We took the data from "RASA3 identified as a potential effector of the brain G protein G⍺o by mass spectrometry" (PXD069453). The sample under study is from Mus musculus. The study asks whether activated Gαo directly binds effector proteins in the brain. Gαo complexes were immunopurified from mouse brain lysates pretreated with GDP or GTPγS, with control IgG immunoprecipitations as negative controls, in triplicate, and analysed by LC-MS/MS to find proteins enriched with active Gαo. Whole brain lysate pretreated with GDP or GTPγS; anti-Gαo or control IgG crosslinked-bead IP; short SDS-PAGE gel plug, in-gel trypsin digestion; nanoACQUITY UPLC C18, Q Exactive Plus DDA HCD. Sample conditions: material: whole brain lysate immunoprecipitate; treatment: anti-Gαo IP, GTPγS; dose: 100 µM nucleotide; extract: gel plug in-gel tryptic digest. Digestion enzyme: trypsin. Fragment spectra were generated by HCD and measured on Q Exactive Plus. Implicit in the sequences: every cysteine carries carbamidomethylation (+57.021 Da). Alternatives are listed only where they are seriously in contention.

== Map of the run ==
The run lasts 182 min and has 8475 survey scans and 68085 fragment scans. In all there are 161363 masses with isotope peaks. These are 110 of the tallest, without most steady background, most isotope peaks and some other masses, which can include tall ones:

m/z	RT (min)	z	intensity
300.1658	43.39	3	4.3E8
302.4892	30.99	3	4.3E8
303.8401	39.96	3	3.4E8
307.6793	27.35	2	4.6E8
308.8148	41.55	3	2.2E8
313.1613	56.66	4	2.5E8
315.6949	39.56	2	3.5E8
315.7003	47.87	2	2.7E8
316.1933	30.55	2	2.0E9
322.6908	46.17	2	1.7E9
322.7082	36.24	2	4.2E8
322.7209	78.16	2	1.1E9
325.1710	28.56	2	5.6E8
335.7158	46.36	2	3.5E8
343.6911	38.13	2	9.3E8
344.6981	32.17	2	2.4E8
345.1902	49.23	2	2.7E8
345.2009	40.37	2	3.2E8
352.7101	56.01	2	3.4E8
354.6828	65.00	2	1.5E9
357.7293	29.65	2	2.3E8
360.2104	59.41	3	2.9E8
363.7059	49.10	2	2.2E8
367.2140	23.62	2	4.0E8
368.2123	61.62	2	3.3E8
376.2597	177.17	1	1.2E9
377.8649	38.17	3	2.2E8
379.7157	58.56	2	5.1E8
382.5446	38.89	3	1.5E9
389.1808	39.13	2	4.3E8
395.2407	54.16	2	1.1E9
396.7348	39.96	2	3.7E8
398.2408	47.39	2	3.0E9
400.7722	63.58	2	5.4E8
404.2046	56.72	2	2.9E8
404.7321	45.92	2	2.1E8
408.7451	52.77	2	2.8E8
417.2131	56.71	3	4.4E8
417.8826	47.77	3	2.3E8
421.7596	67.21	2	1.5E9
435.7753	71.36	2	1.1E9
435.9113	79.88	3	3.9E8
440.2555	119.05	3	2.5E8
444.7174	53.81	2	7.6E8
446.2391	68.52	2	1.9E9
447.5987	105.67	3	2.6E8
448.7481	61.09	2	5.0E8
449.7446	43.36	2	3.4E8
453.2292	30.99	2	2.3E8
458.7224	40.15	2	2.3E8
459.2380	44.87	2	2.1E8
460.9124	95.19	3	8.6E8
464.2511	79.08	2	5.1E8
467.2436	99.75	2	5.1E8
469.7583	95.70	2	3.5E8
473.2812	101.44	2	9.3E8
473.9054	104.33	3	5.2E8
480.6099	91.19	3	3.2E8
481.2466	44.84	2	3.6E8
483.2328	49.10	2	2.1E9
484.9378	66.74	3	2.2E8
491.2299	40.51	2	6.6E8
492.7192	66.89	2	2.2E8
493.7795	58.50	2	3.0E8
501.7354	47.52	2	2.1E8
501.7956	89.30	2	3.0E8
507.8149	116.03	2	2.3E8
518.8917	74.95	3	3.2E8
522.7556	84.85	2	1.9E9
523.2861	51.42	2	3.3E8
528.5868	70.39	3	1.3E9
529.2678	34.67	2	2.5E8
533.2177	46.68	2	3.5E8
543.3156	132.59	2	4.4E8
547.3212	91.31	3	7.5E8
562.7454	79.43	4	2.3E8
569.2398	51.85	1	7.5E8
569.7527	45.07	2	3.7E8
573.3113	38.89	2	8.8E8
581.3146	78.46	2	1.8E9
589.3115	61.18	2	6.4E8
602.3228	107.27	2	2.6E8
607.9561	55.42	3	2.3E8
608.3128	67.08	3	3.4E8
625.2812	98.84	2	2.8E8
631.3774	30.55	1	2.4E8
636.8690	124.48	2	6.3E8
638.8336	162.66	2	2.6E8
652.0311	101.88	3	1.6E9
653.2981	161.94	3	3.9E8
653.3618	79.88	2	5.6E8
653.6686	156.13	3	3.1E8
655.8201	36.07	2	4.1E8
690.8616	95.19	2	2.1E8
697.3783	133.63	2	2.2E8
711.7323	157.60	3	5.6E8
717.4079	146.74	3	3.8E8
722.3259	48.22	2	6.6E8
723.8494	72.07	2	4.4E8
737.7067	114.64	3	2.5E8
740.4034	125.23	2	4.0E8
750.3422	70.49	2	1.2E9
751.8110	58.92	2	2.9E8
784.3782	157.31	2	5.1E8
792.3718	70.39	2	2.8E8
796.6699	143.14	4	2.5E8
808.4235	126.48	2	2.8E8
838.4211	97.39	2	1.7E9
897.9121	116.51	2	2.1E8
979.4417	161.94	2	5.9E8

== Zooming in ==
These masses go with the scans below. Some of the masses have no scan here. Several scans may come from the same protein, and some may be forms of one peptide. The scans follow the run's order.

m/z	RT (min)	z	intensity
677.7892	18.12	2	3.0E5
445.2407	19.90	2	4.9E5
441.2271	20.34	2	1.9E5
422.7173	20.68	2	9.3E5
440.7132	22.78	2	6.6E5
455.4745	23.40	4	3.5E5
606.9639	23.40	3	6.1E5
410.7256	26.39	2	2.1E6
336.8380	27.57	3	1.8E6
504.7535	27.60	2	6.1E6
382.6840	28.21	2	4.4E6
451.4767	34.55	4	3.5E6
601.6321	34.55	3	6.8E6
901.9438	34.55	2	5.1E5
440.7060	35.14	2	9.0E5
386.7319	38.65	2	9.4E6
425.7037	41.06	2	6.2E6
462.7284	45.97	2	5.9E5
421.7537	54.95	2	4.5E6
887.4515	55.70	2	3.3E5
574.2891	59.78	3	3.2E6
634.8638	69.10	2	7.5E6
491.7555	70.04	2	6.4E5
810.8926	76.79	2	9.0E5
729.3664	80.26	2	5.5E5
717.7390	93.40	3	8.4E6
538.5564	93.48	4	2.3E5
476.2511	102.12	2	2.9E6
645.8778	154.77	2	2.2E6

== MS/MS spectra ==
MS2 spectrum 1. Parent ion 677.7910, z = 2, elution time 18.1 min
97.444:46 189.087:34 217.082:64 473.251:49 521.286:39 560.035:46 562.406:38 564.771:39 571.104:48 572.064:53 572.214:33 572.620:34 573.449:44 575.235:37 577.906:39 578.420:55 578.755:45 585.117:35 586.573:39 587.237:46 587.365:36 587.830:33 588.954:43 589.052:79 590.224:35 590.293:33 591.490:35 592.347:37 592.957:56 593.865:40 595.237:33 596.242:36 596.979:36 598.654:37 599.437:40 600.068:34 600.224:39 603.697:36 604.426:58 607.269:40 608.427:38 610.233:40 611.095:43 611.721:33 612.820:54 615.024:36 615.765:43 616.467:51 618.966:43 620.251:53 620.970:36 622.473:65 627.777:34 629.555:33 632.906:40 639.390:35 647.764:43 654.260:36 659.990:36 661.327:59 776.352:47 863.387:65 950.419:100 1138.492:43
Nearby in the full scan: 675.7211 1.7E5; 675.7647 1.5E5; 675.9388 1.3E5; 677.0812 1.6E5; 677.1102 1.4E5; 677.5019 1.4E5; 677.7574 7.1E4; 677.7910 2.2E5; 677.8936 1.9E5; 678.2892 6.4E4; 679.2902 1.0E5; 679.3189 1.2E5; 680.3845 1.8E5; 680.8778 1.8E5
Best hit: TDSTSSN[Deamidated]STGPSGR [probable, 90%]
Source protein: G protein-regulated inducer of neurite outgrowth 1 (Gprin1, Q3UNH4)
Peak annotations: 189.09 = a2 | 217.08 = b2 | 473.25 = y5 | 661.33 = y7 | 776.35 = y8 | 863.39 = y9 | 950.42 = y10 | 1138.49 = y12

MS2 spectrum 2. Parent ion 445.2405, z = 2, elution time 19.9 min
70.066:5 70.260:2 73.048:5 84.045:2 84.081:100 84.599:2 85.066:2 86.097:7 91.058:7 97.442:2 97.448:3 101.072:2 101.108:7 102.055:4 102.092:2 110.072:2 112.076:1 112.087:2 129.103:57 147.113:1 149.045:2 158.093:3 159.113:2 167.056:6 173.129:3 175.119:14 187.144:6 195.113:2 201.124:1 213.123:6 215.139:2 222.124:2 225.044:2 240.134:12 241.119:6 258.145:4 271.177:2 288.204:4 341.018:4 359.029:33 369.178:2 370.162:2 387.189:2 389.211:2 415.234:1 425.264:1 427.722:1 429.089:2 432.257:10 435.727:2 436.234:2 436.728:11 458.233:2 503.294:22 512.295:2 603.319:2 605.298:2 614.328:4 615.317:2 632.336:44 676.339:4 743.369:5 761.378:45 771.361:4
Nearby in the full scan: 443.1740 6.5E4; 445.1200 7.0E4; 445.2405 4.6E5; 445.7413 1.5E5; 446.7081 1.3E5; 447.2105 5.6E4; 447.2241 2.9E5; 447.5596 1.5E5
Best hit: KEEAGSLR [confident, 99%]
Source protein: G protein-regulated inducer of neurite outgrowth 1 (Gprin1, Q3UNH4)
Peak annotations: 84.05 = Imm-E-H2O | 84.08 = Imm-K-NH3 | 86.10 = Imm-L/I | 101.11 = a1 | 102.06 = Imm-E | 112.09 = Imm-R-NH3 | 158.09 = y1-NH3 | 173.13 = int. SL-CO | 175.12 = y1 | 201.12 = int. SL | 240.13 = b2-H2O | 241.12 = b2-NH3 | 258.15 = b2 | 271.18 = y2-NH3 | 288.20 = y2 | 369.18 = b3-H2O | 370.16 = b3-NH3 | 387.19 = b3 | 415.23 = y4-NH3 | 432.26 = y4 | 436.23 = parent-H2O 2+ | 436.73 = parent-NH3 2+ | 503.29 = y5 | 614.33 = y6-H2O | 632.34 = y6 | 743.37 = y7-H2O | 761.38 = y7

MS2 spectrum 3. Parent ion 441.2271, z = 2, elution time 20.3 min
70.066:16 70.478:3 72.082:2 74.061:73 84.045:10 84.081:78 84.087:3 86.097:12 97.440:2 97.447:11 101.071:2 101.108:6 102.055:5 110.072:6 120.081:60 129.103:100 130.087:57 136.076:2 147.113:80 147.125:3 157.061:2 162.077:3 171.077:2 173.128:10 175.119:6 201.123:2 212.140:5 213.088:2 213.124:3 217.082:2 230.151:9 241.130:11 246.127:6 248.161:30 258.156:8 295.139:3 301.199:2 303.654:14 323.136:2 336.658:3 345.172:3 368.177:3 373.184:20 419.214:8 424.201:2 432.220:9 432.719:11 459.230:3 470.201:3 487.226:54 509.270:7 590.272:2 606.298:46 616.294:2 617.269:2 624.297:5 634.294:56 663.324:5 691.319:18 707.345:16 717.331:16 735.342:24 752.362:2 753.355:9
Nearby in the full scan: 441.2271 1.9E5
Best hit: TRDNFTK [confident, 99%]
Source protein: G protein-regulated inducer of neurite outgrowth 1 (Gprin1, Q3UNH4)
Peak annotations: 74.06 = a1 | 84.08 = Imm-K-NH3 | 101.11 = Imm-K | 120.08 = Imm-F | 129.10 = y1-H2O | 130.09 = y1-NH3 | 147.11 = y1 | 230.15 = y2-H2O | 241.13 = b2-NH3 | 248.16 = y2 | 258.16 = b2 | 368.18 = b6 2+ | 373.18 = b3 | 432.22 = parent-H2O 2+ | 432.72 = parent-NH3 2+ | 459.23 = a4 | 470.20 = b4-NH3 | 487.23 = b4 | 509.27 = y4 | 606.30 = a5 | 617.27 = b5-NH3 | 624.30 = y5 | 634.29 = b5 | 707.35 = a6 | 717.33 = b6-H2O | 735.34 = b6

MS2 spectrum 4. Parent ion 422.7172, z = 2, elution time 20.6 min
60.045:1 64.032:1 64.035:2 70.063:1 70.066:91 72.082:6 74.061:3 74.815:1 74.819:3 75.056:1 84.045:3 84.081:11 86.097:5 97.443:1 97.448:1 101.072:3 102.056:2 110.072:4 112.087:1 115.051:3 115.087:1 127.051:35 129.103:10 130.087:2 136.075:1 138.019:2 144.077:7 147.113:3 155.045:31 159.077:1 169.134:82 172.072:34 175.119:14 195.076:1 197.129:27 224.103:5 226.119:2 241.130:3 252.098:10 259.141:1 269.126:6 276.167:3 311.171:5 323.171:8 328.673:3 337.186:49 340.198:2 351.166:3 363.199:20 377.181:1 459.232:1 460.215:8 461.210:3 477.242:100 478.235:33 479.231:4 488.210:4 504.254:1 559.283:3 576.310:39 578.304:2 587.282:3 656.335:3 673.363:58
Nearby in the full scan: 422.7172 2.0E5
Best hit: GNPVNSTR [confident, 99%]
Source protein: G protein-regulated inducer of neurite outgrowth 1 (Gprin1, Q3UNH4)
Peak annotations: 60.05 = Imm-S | 70.07 = Imm-P | 72.08 = Imm-V | 74.06 = Imm-T | 112.09 = Imm-R-NH3 | 144.08 = a2 | 155.05 = b2-NH3 | 169.13 = int. PV-CO | 172.07 = b2 | 175.12 = y1 | 197.13 = int. PV | 241.13 = a3 | 252.10 = b3-NH3 | 259.14 = y2-NH3 | 269.13 = b3 | 276.17 = y2 | 311.17 = int. NPV | 328.67 = y6-NH3 2+ | 337.19 = y6 2+ | 351.17 = b4-NH3 | 363.20 = y3 | 459.23 = y4-H2O | 460.22 = y4-NH3 | 477.24 = y4 | 559.28 = y5-NH3 | 576.31 = y5 | 656.34 = y6-NH3 | 673.36 = y6

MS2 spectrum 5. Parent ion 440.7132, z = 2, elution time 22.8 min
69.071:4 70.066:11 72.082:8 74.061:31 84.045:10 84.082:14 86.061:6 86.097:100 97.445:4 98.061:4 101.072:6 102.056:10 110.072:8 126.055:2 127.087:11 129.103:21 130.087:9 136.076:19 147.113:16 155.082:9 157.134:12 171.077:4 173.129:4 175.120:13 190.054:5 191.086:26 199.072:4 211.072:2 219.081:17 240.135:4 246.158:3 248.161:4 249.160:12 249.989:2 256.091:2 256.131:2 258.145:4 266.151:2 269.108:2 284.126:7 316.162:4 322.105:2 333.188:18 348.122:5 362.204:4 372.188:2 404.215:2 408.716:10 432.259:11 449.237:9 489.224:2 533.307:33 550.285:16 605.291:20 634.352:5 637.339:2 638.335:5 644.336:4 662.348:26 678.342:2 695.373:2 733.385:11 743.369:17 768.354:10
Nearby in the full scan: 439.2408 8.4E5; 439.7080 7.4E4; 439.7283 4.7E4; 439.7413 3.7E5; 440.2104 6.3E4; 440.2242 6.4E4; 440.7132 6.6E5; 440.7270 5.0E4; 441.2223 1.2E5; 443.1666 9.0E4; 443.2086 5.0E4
Best hit: M[Oxidation]AETVSAR [confident, 99%]
Source protein: G protein-regulated inducer of neurite outgrowth 1 (Gprin1, Q3UNH4)
Peak annotations: 72.08 = Imm-V | 74.06 = Imm-T | 84.05 = Imm-E-H2O | 102.06 = Imm-E | 155.08 = b2-CH4SO | 175.12 = y1 | 191.09 = a2 | 219.08 = b2 | 240.14 = int. VSA-H2O | 246.16 = y2 | 258.15 = int. VSA | 284.13 = b3-CH4SO | 316.16 = y3-NH3 | 333.19 = y3 | 348.12 = b3 | 408.72 = parent-CH4SO 2+ | 432.26 = y4 | 533.31 = y5 | 644.34 = y6-H2O | 662.35 = y6 | 733.39 = y7

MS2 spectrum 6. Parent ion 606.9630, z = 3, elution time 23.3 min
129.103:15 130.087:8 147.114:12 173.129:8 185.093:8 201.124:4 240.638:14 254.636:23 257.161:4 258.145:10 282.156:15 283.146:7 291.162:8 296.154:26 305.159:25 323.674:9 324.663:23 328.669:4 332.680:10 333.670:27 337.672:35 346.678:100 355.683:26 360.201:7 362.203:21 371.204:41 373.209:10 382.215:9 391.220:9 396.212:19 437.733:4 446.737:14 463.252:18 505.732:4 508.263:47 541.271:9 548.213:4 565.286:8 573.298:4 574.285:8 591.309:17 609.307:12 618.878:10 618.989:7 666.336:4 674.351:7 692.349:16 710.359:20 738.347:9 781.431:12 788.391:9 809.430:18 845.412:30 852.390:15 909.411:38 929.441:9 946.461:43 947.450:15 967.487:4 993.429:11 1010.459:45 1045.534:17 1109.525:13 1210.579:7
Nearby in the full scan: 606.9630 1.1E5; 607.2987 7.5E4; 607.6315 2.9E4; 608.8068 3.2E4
Best hit: RVDHTTVTGNM[Oxidation]QTSQK [confident, 99%]
Source protein: G protein-regulated inducer of neurite outgrowth 1 (Gprin1, Q3UNH4)
Peak annotations: 129.10 = y1-H2O | 130.09 = y1-NH3 | 147.11 = y1 | 173.13 = int. TV-CO | 201.12 = int. TV | 254.64 = b4 2+ | 257.16 = y2-H2O | 258.15 = y2-NH3 | 305.16 = b5 2+ | 346.68 = b6-H2O 2+ | 355.68 = b6 2+ | 362.20 = y3 | 371.20 = b3 | 396.21 = b7-H2O 2+ | 446.74 = b8-H2O 2+ | 463.25 = y4 | 505.73 = y9 2+ | 508.26 = b4 | 541.27 = b10 2+ | 573.30 = y5-H2O | 574.29 = y5-NH3 | 591.31 = y5 | 609.31 = b5 | 674.35 = y6-CH4SO | 692.35 = b6-H2O | 710.36 = b6 | 738.35 = y6 | 781.43 = a7 | 788.39 = y7-CH4SO | 809.43 = b7 | 845.41 = y8-CH4SO | 852.39 = y7 | 909.41 = y8 | 946.46 = y9-CH4SO | 967.49 = b9 | 993.43 = y9-NH3 | 1010.46 = y9 | 1045.53 = y10-CH4SO | 1109.53 = y10 | 1210.58 = y11

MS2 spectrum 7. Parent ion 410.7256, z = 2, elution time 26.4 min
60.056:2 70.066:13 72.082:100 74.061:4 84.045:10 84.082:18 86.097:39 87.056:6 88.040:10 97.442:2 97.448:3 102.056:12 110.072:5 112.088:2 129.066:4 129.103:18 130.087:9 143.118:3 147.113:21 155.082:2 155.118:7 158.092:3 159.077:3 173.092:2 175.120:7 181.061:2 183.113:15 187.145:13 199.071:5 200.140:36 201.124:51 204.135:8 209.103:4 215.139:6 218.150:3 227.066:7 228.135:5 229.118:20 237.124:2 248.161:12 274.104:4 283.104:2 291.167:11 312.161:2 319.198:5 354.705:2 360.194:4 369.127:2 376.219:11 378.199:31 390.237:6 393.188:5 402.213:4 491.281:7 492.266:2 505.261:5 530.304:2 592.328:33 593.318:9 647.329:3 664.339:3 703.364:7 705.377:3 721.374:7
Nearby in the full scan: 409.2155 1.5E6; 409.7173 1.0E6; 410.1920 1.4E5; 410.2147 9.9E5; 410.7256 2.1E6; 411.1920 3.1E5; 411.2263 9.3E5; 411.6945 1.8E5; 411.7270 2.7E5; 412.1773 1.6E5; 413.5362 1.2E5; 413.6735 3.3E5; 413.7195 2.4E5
Best hit: VETISSGK [confident, 99%]
Source protein: G protein-regulated inducer of neurite outgrowth 1 (Gprin1, Q3UNH4)
Peak annotations: 72.08 = Imm-V | 74.06 = Imm-T | 84.05 = Imm-E-H2O | 84.08 = Imm-K-NH3 | 86.10 = Imm-L/I | 102.06 = Imm-E | 129.10 = y1-H2O | 130.09 = y1-NH3 | 147.11 = y1 | 187.15 = int. TI-CO | 201.12 = a2 | 204.14 = y2 | 215.14 = int. TI | 229.12 = b2 | 291.17 = y3 | 378.20 = y4 | 402.21 = parent-NH3 2+ | 491.28 = y5 | 592.33 = y6 | 703.36 = y7-H2O | 721.37 = y7

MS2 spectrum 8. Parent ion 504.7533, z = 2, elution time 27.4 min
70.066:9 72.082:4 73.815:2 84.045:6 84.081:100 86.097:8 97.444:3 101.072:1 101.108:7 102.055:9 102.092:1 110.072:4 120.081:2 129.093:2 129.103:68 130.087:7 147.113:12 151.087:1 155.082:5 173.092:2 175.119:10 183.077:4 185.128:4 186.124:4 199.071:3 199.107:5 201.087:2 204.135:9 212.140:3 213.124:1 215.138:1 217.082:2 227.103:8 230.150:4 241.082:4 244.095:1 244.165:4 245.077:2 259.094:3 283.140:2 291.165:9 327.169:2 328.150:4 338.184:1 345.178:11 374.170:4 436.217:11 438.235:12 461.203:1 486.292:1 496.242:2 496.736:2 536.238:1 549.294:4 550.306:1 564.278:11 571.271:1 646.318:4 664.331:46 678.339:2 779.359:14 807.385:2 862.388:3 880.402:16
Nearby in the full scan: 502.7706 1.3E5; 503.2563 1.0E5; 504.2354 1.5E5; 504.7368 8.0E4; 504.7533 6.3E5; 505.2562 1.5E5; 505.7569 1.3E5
Best hit: KTDPEFSGK [confident, 99%]
Source protein: G protein-regulated inducer of neurite outgrowth 1 (Gprin1, Q3UNH4)
Peak annotations: 70.07 = Imm-P | 84.05 = Imm-E-H2O | 84.08 = Imm-K-NH3 | 101.11 = a1 | 102.06 = Imm-E | 120.08 = Imm-F | 129.10 = y1-H2O | 130.09 = y1-NH3 | 147.11 = y1 | 186.12 = y2-H2O | 204.14 = y2 | 212.14 = b2-H2O | 213.12 = b2-NH3 | 230.15 = b2 | 291.17 = y3 | 327.17 = b3-H2O | 328.15 = b3-NH3 | 345.18 = b3 | 374.17 = int. PEF | 438.24 = y4 | 461.20 = int. PEFS | 496.24 = parent-NH3 2+ | 571.27 = b5 | 646.32 = y6-H2O | 664.33 = y6 | 779.36 = y7 | 862.39 = b8 | 880.40 = y8

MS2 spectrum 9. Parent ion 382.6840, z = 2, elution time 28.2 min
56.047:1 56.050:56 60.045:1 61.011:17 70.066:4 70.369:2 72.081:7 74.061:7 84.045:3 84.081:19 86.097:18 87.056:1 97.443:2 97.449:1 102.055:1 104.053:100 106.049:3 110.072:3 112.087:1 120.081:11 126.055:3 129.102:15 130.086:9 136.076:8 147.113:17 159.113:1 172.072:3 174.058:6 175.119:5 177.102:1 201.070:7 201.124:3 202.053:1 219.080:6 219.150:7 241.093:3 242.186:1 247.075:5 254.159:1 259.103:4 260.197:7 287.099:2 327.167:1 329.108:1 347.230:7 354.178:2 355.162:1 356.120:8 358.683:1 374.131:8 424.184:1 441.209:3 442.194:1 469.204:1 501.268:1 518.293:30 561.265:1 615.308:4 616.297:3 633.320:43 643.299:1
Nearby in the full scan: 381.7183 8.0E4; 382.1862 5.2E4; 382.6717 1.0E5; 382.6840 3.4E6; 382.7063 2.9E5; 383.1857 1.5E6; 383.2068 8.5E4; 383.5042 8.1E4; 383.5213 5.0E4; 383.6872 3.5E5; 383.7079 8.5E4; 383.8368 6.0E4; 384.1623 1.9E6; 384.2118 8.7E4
Best hit: MDGNSLK [confident, 99%]
Source protein: G protein-regulated inducer of neurite outgrowth 1 (Gprin1, Q3UNH4)
Peak annotations: 60.05 = Imm-S | 84.08 = Imm-K-NH3 | 86.10 = Imm-L/I | 87.06 = Imm-N | 104.05 = Imm-M | 129.10 = y1-H2O | 130.09 = y1-NH3 | 147.11 = y1 | 172.07 = int. GN | 201.12 = int. SL | 219.08 = a2 | 241.09 = int. GNS-H2O | 242.19 = y2-H2O | 247.08 = b2 | 259.10 = int. GNS | 260.20 = y2 | 287.10 = int. DGN | 347.23 = y3 | 374.13 = int. DGNS | 501.27 = y5-NH3 | 518.29 = y5 | 615.31 = y6-H2O | 616.30 = y6-NH3 | 633.32 = y6

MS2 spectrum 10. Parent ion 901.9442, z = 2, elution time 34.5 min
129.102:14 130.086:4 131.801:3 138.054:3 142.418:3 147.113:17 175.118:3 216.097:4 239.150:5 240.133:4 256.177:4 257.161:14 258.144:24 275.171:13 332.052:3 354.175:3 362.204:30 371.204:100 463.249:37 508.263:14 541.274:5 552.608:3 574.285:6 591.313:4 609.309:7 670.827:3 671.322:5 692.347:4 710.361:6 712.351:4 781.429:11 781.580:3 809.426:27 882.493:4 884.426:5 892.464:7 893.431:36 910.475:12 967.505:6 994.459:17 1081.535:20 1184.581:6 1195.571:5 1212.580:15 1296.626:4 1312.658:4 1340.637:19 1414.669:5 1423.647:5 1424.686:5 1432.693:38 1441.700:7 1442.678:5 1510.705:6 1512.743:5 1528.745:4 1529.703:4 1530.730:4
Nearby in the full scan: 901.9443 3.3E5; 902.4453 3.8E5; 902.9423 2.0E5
Against scan 6, the neutral mass is about 15.99 Da lighter. Shared peaks include scan 6's b6, b7, b9, b10 2+, y1, y3, y4 and y5. Moved by the same mass: that scan's y8 to 893.43, y9 to 994.46.
Best hit: RVDHTTVTGNMQTSQK [confident, 99%]
Source protein: G protein-regulated inducer of neurite outgrowth 1 (Gprin1, Q3UNH4)
Peak annotations: 129.10 = y1-H2O | 130.09 = y1-NH3 | 147.11 = y1 | 216.10 = int. SQ | 239.15 = b2-NH3 | 256.18 = b2 | 257.16 = y2-H2O | 258.14 = y2-NH3 | 275.17 = y2 | 354.18 = b3-NH3 | 362.20 = y3 | 371.20 = b3 | 463.25 = y4 | 508.26 = b4 | 541.27 = b10 2+ | 574.29 = y5-NH3 | 591.31 = y5 | 609.31 = b5 | 670.83 = b12 2+ | 671.32 = b12 2+ M+1 | 692.35 = b6-H2O | 710.36 = b6 | 712.35 = b13-H2O 2+ | 781.43 = a7 | 809.43 = b7 | 892.46 = b8-H2O | 893.43 = y8 | 910.48 = b8 | 967.51 = b9 | 994.46 = y9 | 1081.54 = b10 | 1184.58 = a11 | 1195.57 = b11-NH3 | 1212.58 = b11 | 1340.64 = b12 | 1414.67 = y13-H2O | 1423.65 = b13-H2O | 1424.69 = b13-NH3 | 1432.69 = y13 | 1441.70 = b13 | 1510.71 = b14-H2O | 1528.75 = b14 | 1529.70 = y14-H2O

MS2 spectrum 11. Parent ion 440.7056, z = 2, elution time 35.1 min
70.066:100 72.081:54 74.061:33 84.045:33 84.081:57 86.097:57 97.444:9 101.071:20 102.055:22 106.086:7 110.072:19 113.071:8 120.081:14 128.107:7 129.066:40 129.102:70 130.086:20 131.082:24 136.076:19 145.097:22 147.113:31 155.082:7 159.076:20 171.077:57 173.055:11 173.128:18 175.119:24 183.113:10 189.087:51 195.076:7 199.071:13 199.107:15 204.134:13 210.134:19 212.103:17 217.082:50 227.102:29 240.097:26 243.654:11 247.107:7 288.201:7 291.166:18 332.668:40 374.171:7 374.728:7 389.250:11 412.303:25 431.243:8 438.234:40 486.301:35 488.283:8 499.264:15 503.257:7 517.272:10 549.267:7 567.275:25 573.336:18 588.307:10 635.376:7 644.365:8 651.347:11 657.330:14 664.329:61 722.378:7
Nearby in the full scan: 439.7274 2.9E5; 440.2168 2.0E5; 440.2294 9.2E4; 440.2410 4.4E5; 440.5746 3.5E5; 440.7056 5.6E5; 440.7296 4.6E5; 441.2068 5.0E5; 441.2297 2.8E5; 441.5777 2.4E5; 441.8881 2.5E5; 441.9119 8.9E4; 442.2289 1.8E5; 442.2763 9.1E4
Relative to scan 8, this peptide measures about 128.10 Da lighter. The peaks in common include that scan's y1, y2, y3, y4 and y6. Shifted by that mass: scan 8's b3 to 217.08 (b2 here).
Best hit: TDPEFSGK [confident, 99%]
Source protein: G protein-regulated inducer of neurite outgrowth 1 (Gprin1, Q3UNH4)
Peak annotations: 70.07 = Imm-P | 74.06 = a1 | 84.05 = Imm-E-H2O | 84.08 = Imm-K-NH3 | 102.06 = Imm-E | 120.08 = Imm-F | 129.10 = y1-H2O | 130.09 = y1-NH3 | 147.11 = y1 | 189.09 = a2 | 199.07 = b2-H2O | 204.13 = y2 | 217.08 = b2 | 291.17 = y3 | 332.67 = y6 2+ | 374.17 = int. PEF | 438.23 = y4 | 549.27 = y5-H2O | 567.28 = y5 | 664.33 = y6

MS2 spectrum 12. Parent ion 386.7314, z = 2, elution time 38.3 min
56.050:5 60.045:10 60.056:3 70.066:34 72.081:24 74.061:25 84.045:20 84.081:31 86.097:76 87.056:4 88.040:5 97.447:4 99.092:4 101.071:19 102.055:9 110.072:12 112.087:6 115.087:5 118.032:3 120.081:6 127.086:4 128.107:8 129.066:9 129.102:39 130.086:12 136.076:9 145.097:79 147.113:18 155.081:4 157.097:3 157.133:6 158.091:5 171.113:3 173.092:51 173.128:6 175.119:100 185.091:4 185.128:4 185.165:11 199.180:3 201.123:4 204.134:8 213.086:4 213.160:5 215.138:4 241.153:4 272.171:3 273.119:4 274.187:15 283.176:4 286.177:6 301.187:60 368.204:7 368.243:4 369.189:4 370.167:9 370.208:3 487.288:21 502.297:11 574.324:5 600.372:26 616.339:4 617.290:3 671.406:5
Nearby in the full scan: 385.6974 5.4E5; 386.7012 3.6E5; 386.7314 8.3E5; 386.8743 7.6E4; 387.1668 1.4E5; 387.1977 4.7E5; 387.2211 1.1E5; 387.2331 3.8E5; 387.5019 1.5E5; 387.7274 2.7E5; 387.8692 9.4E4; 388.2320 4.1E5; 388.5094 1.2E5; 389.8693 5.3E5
Best hit: TALVSPGK [confident, 99%]
Source protein: G protein-regulated inducer of neurite outgrowth 1 (Gprin1, Q3UNH4)
Peak annotations: 60.05 = Imm-S | 70.07 = Imm-P | 72.08 = Imm-V | 74.06 = a1 | 84.08 = Imm-K-NH3 | 86.10 = Imm-L/I | 129.10 = y1-H2O | 130.09 = y1-NH3 | 145.10 = a2 | 147.11 = y1 | 155.08 = b2-H2O | 157.10 = int. SP-CO | 157.13 = int. AL-CO | 173.09 = b2 | 185.09 = int. SP | 185.13 = int. AL | 185.17 = int. LV-CO | 204.13 = y2 | 213.16 = int. LV | 283.18 = y3-H2O | 286.18 = b3 | 301.19 = y3 | 370.21 = y4-H2O | 487.29 = y5 | 600.37 = y6 | 671.41 = y7

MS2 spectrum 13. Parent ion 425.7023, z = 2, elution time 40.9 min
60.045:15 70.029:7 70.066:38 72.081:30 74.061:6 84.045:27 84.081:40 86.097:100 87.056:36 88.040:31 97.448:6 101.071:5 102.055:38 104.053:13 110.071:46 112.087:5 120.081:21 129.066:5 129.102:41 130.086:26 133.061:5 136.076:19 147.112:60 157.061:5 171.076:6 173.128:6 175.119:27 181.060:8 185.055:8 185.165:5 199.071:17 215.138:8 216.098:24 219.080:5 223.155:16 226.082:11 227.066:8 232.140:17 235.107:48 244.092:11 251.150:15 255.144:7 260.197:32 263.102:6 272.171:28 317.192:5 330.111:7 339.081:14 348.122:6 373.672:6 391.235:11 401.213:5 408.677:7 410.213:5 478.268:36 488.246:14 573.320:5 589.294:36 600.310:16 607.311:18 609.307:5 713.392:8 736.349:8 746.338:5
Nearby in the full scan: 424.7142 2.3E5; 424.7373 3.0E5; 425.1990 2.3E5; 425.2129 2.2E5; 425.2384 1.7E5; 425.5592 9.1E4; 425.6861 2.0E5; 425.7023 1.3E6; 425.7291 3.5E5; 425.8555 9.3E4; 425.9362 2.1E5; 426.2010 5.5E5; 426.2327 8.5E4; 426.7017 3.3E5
Best hit: NEESMLK [confident, 99%]
Source protein: G protein-regulated inducer of neurite outgrowth 1 (Gprin1, Q3UNH4)
Peak annotations: 60.05 = Imm-S | 84.05 = Imm-E-H2O | 84.08 = Imm-K-NH3 | 86.10 = Imm-L/I | 87.06 = a1 | 102.06 = Imm-E | 104.05 = Imm-M | 129.10 = y1-H2O | 130.09 = y1-NH3 | 147.11 = y1 | 216.10 = a2 | 226.08 = b2-H2O | 227.07 = b2-NH3 | 244.09 = b2 | 260.20 = y2 | 330.11 = int. ESM-H2O | 348.12 = int. ESM | 391.24 = y3 | 478.27 = y4 | 589.29 = y5-H2O | 607.31 = y5 | 736.35 = y6

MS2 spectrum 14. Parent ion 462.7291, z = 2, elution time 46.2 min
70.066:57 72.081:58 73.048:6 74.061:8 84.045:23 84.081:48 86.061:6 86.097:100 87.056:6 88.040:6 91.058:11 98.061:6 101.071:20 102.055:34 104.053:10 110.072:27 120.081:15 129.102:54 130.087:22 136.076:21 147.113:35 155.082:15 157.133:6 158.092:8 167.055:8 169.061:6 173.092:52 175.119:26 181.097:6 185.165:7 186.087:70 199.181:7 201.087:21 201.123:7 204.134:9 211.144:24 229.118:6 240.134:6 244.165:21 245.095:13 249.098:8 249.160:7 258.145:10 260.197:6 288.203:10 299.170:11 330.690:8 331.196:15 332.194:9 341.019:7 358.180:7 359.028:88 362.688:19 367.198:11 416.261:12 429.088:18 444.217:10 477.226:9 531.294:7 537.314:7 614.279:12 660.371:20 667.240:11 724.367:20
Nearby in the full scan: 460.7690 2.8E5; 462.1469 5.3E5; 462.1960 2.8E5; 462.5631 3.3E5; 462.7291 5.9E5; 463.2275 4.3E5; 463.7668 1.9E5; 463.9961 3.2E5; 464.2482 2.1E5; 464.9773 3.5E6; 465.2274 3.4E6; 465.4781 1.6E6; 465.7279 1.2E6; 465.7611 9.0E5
Best hit: AEPM[Oxidation]IYGK [probable, 95%]
Source protein: G protein-regulated inducer of neurite outgrowth 1 (Gprin1, Q3UNH4)
Peak annotations: 70.07 = Imm-P | 84.05 = Imm-E-H2O | 84.08 = Imm-K-NH3 | 86.10 = Imm-L/I | 102.06 = Imm-E | 104.05 = Imm-M | 129.10 = y1-H2O | 130.09 = y1-NH3 | 136.08 = Imm-Y | 147.11 = y1 | 173.09 = a2 | 201.09 = b2 | 204.13 = y2 | 330.69 = y6-CH4SO 2+ | 358.18 = int. PM[Oxidation]I | 362.69 = y6 2+ | 367.20 = y3 | 660.37 = y6-CH4SO | 724.37 = y6

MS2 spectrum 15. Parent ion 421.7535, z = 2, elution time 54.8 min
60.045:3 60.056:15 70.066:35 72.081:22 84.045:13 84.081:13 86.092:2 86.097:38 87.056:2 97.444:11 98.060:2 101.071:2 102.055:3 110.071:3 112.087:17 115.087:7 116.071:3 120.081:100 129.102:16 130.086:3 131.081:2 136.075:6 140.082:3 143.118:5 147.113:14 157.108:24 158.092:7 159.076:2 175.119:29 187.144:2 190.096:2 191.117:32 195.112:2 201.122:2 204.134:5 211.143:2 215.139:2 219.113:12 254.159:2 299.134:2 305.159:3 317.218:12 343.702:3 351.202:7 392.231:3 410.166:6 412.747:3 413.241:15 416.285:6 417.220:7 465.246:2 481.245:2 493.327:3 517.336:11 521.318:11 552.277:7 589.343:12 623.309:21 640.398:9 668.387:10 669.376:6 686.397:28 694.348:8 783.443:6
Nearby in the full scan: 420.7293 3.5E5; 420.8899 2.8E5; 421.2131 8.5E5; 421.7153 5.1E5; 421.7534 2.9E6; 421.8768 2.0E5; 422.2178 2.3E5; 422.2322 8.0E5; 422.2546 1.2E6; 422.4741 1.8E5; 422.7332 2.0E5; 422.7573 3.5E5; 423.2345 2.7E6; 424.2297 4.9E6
Best hit: RPPGLFR [probable, 90%]
Source protein: G protein-regulated inducer of neurite outgrowth 1 (Gprin1, Q3UNH4)
Peak annotations: 70.07 = Imm-P | 86.10 = Imm-L/I | 112.09 = Imm-R-NH3 | 120.08 = Imm-F | 157.11 = y1-H2O | 158.09 = y1-NH3 | 175.12 = y1 | 195.11 = int. PP | 254.16 = b2 | 305.16 = y2-NH3 | 343.70 = y6 2+ | 412.75 = parent-H2O 2+ | 413.24 = parent-NH3 2+ | 493.33 = a5 | 521.32 = b5 | 589.34 = y5 | 668.39 = b6 | 669.38 = y6-NH3 | 686.40 = y6

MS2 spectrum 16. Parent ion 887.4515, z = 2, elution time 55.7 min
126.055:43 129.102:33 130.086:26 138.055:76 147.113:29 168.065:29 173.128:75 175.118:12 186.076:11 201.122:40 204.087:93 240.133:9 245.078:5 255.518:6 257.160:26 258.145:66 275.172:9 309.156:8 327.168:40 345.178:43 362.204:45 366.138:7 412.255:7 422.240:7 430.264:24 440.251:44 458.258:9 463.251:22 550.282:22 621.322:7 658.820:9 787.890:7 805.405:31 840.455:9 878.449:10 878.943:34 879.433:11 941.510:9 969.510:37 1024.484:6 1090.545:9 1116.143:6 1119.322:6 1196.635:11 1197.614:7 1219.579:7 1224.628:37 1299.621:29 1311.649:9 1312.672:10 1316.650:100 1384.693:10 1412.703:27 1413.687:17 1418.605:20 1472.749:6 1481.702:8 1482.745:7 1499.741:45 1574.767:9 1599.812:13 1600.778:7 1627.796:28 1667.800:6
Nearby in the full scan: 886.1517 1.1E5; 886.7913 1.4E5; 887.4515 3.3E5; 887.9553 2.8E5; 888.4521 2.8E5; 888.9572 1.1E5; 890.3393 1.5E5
Best hit: SIGSLPEREPSASTSQK [confident, 99%]
Source protein: G protein-regulated inducer of neurite outgrowth 1 (Gprin1, Q3UNH4)
Peak annotations: 129.10 = y1-H2O | 130.09 = y1-NH3 | 147.11 = y1 | 173.13 = a2 | 201.12 = b2 | 240.13 = b3-H2O | 257.16 = y2-H2O | 258.15 = b3 | 275.17 = y2 | 327.17 = b4-H2O | 345.18 = b4 | 362.20 = y3 | 430.26 = a5 | 440.25 = b5-H2O | 458.26 = b5 | 463.25 = y4 | 550.28 = y5 | 621.32 = y6 | 658.82 = y12 2+ | 805.41 = y8 | 840.46 = b8 | 878.45 = parent-H2O 2+ | 878.94 = parent-NH3 2+ | 941.51 = a9 | 969.51 = b9 | 1090.55 = y10 | 1219.58 = y11 | 1224.63 = b12 | 1299.62 = y12-NH3 | 1311.65 = b13 | 1316.65 = y12 | 1412.70 = b14 | 1481.70 = b15-H2O | 1499.74 = b15 | 1627.80 = b16

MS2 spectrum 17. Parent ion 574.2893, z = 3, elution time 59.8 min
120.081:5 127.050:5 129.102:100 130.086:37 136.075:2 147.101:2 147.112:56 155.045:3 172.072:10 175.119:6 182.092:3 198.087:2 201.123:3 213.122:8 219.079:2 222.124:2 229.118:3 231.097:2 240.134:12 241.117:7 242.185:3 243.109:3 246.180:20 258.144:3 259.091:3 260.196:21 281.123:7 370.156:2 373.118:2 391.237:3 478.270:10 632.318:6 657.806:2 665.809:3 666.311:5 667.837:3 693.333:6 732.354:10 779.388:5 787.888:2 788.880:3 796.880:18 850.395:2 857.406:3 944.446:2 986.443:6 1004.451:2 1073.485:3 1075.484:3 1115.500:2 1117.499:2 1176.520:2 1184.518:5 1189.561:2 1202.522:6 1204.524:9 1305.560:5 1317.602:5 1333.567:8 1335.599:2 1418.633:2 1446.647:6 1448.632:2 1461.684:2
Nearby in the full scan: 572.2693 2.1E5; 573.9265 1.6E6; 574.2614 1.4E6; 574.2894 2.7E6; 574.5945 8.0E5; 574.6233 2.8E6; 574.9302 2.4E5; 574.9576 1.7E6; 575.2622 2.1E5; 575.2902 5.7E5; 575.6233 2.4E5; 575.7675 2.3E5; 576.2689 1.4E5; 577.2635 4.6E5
Against scan 13, the neutral mass is about 870.46 Da heavier. Shared peaks include scan 13's y1, y2, y3 and y4.
Best hit: KEEAGSLRNEESMLK [confident, 99%]
Source protein: G protein-regulated inducer of neurite outgrowth 1 (Gprin1, Q3UNH4)
Peak annotations: 129.10 = y1-H2O | 130.09 = y1-NH3 | 147.11 = y1 | 240.13 = b2-H2O | 241.12 = b2-NH3 | 242.19 = y2-H2O | 258.14 = b2 | 260.20 = y2 | 370.16 = b3-NH3 | 391.24 = y3 | 478.27 = y4 | 632.32 = y11 2+ | 665.81 = b12 2+ | 667.84 = y12 2+ | 732.35 = y13 2+ | 787.89 = b14 2+ | 796.88 = y14 2+ | 850.40 = y7 | 1461.68 = b13

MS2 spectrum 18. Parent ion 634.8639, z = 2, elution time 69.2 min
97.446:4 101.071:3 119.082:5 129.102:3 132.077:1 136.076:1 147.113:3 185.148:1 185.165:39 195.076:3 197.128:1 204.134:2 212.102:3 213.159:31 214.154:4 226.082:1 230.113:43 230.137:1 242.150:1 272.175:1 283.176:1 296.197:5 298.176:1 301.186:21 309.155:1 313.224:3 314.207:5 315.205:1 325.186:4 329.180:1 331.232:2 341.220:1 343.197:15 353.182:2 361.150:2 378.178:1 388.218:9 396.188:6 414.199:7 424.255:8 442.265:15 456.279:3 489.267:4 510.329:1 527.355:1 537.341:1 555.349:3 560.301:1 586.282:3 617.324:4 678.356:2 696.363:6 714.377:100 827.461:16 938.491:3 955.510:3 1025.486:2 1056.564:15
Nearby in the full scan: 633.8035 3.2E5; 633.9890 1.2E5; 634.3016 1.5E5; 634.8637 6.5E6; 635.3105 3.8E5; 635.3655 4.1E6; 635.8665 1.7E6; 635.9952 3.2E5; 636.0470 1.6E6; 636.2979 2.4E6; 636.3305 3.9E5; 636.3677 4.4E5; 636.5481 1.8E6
Best hit: VITQIPGATSPGK [confident, 99%]
Source protein: G protein-regulated inducer of neurite outgrowth 1 (Gprin1, Q3UNH4)
Peak annotations: 101.07 = Imm-Q | 129.10 = y1-H2O | 147.11 = y1 | 185.17 = a2 | 204.13 = y2 | 212.10 = int. TQ-H2O | 213.16 = b2 | 214.15 = int. QI-CO | 230.11 = int. TQ | 242.15 = int. QI | 283.18 = y3-H2O | 296.20 = b3-H2O | 301.19 = y3 | 314.21 = b3 | 325.19 = int. ITQ-H2O | 343.20 = int. ITQ | 388.22 = y4 | 414.20 = int. PGATS | 424.26 = b4-H2O | 442.27 = b4 | 456.28 = int. ITQI | 489.27 = y5 | 527.36 = a5 | 537.34 = b5-H2O | 555.35 = b5 | 560.30 = y6 | 617.32 = y7 | 696.36 = y8-H2O | 714.38 = y8 | 827.46 = y9 | 938.49 = y10-NH3 | 955.51 = y10 | 1056.56 = y11

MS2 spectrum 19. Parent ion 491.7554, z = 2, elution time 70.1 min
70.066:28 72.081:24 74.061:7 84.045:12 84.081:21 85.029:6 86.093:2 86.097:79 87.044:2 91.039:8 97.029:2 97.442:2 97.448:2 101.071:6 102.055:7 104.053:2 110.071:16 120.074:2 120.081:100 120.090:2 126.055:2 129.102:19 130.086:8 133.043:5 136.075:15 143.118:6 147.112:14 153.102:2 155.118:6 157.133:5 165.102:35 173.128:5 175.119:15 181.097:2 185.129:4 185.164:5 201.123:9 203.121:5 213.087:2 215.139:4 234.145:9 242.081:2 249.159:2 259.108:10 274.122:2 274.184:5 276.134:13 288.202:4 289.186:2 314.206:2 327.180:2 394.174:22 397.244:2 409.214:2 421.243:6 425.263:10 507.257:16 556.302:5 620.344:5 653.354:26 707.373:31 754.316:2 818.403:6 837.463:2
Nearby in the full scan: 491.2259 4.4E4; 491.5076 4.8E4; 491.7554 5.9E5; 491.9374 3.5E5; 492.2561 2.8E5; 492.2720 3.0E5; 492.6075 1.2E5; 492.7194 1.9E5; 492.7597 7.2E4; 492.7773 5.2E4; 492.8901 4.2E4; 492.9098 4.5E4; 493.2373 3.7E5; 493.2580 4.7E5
Best hit: FQSIICSK [confident, 99%]
Source protein: E3 ubiquitin-protein ligase HERC2 (Herc2, Q4U2R1)
Peak annotations: 84.05 = Imm-Q-NH3 | 84.08 = Imm-K-NH3 | 86.10 = Imm-L/I | 101.07 = Imm-Q | 120.08 = Imm-F | 129.10 = y1-H2O | 130.09 = y1-NH3 | 133.04 = Imm-C(cam) | 147.11 = y1 | 173.13 = int. SI-CO | 201.12 = int. SI | 234.15 = y2 | 259.11 = b2-NH3 | 274.12 = int. IC | 276.13 = b2 | 314.21 = int. SII | 394.17 = y3 | 409.21 = y7-H2O 2+ | 507.26 = y4 | 620.34 = y5 | 707.37 = y6 | 818.40 = y7-NH3

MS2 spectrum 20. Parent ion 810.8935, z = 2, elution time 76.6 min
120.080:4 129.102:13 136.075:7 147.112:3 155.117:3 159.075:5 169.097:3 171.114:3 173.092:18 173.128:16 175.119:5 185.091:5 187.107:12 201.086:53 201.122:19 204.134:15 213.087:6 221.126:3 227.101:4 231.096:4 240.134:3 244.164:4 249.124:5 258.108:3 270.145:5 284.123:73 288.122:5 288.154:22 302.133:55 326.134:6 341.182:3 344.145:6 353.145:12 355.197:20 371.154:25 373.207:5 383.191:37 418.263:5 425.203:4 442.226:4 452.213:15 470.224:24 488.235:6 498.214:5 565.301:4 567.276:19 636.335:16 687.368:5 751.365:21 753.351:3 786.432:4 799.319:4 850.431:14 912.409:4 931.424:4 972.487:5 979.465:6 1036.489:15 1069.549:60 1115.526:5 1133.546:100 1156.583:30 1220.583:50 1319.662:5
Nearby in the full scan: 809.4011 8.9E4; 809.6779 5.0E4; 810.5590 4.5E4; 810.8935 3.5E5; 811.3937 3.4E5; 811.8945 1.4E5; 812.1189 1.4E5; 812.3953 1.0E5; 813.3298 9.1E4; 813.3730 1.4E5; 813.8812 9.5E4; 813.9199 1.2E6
Best hit: AETVSPGEVDAM[Oxidation]TLGK [confident, 99%]
Source protein: G protein-regulated inducer of neurite outgrowth 1 (Gprin1, Q3UNH4)
Peak annotations: 129.10 = y1-H2O | 147.11 = y1 | 171.11 = int. LG | 173.09 = a2 | 173.13 = int. TV-CO | 185.09 = int. SP | 187.11 = y2-NH3 | 201.09 = b2 | 201.12 = int. TV | 204.13 = y2 | 213.09 = int. ET-H2O | 231.10 = int. ET | 270.15 = int. TVS-H2O | 284.12 = b3-H2O | 288.15 = int. TVS | 302.13 = b3 | 326.13 = int. EVD-H2O | 341.18 = int. VSPG | 344.15 = int. EVD | 371.15 = int. SPGE | 383.19 = b4-H2O | 418.26 = y4 | 470.22 = b5-H2O | 488.24 = b5 | 498.21 = int. PGEVD | 565.30 = y5 | 567.28 = y11 2+ | 636.34 = y6 | 687.37 = y7-CH4SO | 751.37 = y7 | 786.43 = y8-CH4SO | 850.43 = y8 | 979.47 = y9 | 1036.49 = y10 | 1069.55 = y11-CH4SO | 1115.53 = y11-H2O | 1133.55 = y11 | 1156.58 = y12-CH4SO | 1220.58 = y12 | 1319.66 = y13

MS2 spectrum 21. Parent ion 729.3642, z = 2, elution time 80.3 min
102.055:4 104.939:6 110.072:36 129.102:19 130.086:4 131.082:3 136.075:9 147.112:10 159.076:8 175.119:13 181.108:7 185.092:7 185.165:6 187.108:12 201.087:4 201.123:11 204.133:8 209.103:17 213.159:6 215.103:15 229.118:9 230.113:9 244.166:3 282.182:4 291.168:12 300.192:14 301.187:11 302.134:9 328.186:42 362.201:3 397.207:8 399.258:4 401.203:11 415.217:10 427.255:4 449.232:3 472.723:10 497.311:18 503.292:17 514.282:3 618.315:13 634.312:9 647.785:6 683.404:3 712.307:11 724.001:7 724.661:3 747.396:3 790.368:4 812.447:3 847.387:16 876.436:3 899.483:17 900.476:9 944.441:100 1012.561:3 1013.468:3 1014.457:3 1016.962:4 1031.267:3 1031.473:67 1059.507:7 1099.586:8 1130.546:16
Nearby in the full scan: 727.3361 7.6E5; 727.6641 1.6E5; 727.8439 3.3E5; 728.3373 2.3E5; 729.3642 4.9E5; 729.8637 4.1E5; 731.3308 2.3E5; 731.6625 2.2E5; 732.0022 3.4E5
Best hit: VDIVSPGGDN[Deamidated]AGSLR [confident, 99%]
Source protein: G protein-regulated inducer of neurite outgrowth 1 (Gprin1, Q3UNH4)
Peak annotations: 175.12 = y1 | 185.09 = int. SP | 185.17 = int. IV-CO | 187.11 = a2 | 201.12 = int. SL | 213.16 = int. IV | 215.10 = b2 | 229.12 = int. DI | 300.19 = a3 | 328.19 = b3 | 399.26 = a4 | 415.22 = int. DIVS | 427.26 = b4 | 472.72 = y10 2+ | 503.29 = y5 | 514.28 = b5 | 618.32 = y6 | 790.37 = y8 | 847.39 = y9 | 944.44 = y10 | 1013.47 = y11-H2O | 1014.46 = y11-NH3 | 1031.47 = y11 | 1130.55 = y12

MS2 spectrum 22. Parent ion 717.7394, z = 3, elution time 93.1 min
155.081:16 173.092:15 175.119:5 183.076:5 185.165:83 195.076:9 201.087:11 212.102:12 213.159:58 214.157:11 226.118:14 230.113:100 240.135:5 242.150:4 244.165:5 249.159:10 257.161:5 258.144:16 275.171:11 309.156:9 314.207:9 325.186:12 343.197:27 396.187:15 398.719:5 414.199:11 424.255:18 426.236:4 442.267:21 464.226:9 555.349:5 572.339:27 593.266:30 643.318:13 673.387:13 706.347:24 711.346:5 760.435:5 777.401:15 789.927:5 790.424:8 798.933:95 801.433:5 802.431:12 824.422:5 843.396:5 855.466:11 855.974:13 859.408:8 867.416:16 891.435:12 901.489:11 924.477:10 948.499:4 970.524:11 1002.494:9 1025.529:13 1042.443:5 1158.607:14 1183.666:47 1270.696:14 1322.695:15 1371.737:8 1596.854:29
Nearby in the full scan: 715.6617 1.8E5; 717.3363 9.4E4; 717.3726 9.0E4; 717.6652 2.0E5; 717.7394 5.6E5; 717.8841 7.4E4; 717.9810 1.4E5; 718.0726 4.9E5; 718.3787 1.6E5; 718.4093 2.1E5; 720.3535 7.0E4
Against scan 18, this peptide measures about 882.48 Da heavier. Recurring here: scan 18's b2, b3, b4 and b5. Moved by the same mass: scan 18's y3 to 1183.67 (y11 here), y4 to 1270.70 (y12 here), y5 to 1371.74 (y13 here), y8 to 1596.85 (y16 here).
Best hit: VITQIPGATSPGKVETPSLQK [confident, 99%]
Source protein: G protein-regulated inducer of neurite outgrowth 1 (Gprin1, Q3UNH4)
Peak annotations: 155.08 = int. PG | 173.09 = int. AT | 185.17 = a2 | 212.10 = int. TQ-H2O | 213.16 = b2 | 214.16 = int. QI-CO | 226.12 = int. PGA | 230.11 = int. TQ | 242.15 = int. QI | 257.16 = y2-H2O | 258.14 = y2-NH3 | 275.17 = y2 | 314.21 = b3 | 325.19 = int. ITQ-H2O | 343.20 = int. ITQ | 414.20 = int. PGATS | 424.26 = b4-H2O | 426.24 = int. PSLQ | 442.27 = b4 | 555.35 = b5 | 572.34 = y5 | 673.39 = y6 | 789.93 = y16-H2O 2+ | 790.42 = y16-H2O 2+ M+1 | 798.93 = y16 2+ | 802.43 = y7 | 855.47 = y17 2+ | 855.97 = y17 2+ M+1 | 901.49 = y8 | 1183.67 = y11 | 1270.70 = y12 | 1371.74 = y13 | 1596.85 = y16

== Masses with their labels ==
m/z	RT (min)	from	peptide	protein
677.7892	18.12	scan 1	TDSTSSN[Deamidated]STGPSGR	Gprin1
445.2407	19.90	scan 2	KEEAGSLR	Gprin1
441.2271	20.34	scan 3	TRDNFTK	Gprin1
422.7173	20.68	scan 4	GNPVNSTR	Gprin1
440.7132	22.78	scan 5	M[Oxidation]AETVSAR	Gprin1
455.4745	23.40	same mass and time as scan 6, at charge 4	RVDHTTVTGNM[Oxidation]QTSQK	Gprin1
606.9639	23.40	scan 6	RVDHTTVTGNM[Oxidation]QTSQK	Gprin1
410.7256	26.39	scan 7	VETISSGK	Gprin1
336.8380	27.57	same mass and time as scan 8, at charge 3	KTDPEFSGK	Gprin1
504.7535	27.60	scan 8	KTDPEFSGK	Gprin1
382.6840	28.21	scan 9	MDGNSLK	Gprin1
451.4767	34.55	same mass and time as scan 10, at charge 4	RVDHTTVTGNMQTSQK	Gprin1
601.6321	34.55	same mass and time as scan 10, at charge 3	RVDHTTVTGNMQTSQK	Gprin1
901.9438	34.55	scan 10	RVDHTTVTGNMQTSQK	Gprin1
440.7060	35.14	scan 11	TDPEFSGK	Gprin1
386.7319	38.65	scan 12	TALVSPGK	Gprin1
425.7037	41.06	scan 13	NEESMLK	Gprin1
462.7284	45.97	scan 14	AEPM[Oxidation]IYGK	Gprin1
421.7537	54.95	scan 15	RPPGLFR	Gprin1
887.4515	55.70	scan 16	SIGSLPEREPSASTSQK	Gprin1
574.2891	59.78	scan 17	KEEAGSLRNEESMLK	Gprin1
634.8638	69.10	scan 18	VITQIPGATSPGK	Gprin1
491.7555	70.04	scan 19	FQSIICSK	Herc2
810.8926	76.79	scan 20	AETVSPGEVDAM[Oxidation]TLGK	Gprin1
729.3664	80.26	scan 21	VDIVSPGGDN[Deamidated]AGSLR	Gprin1
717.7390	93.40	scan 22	VITQIPGATSPGKVETPSLQK	Gprin1
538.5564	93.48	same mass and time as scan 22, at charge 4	VITQIPGATSPGKVETPSLQK	Gprin1
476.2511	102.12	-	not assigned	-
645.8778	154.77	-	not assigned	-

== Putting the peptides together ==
- Scans 1, 2, 3, 4, 5, 6, 7, 8, 9, 10, 11, 12, 13, 14, 15, 16, 17, 18, 20, 21 and 22: 20 peptides of G protein-regulated inducer of neurite outgrowth 1 (Gprin1, Q3UNH4). These scans cover residues 106-112, 121-135, 138-145, 178-192, 194-201, 246-254, 326-333, 343-356, 404-419, 491-506, 515-522, 543-550, 567-587, 665-681, 705-711 and 906-912 of its 932 residues.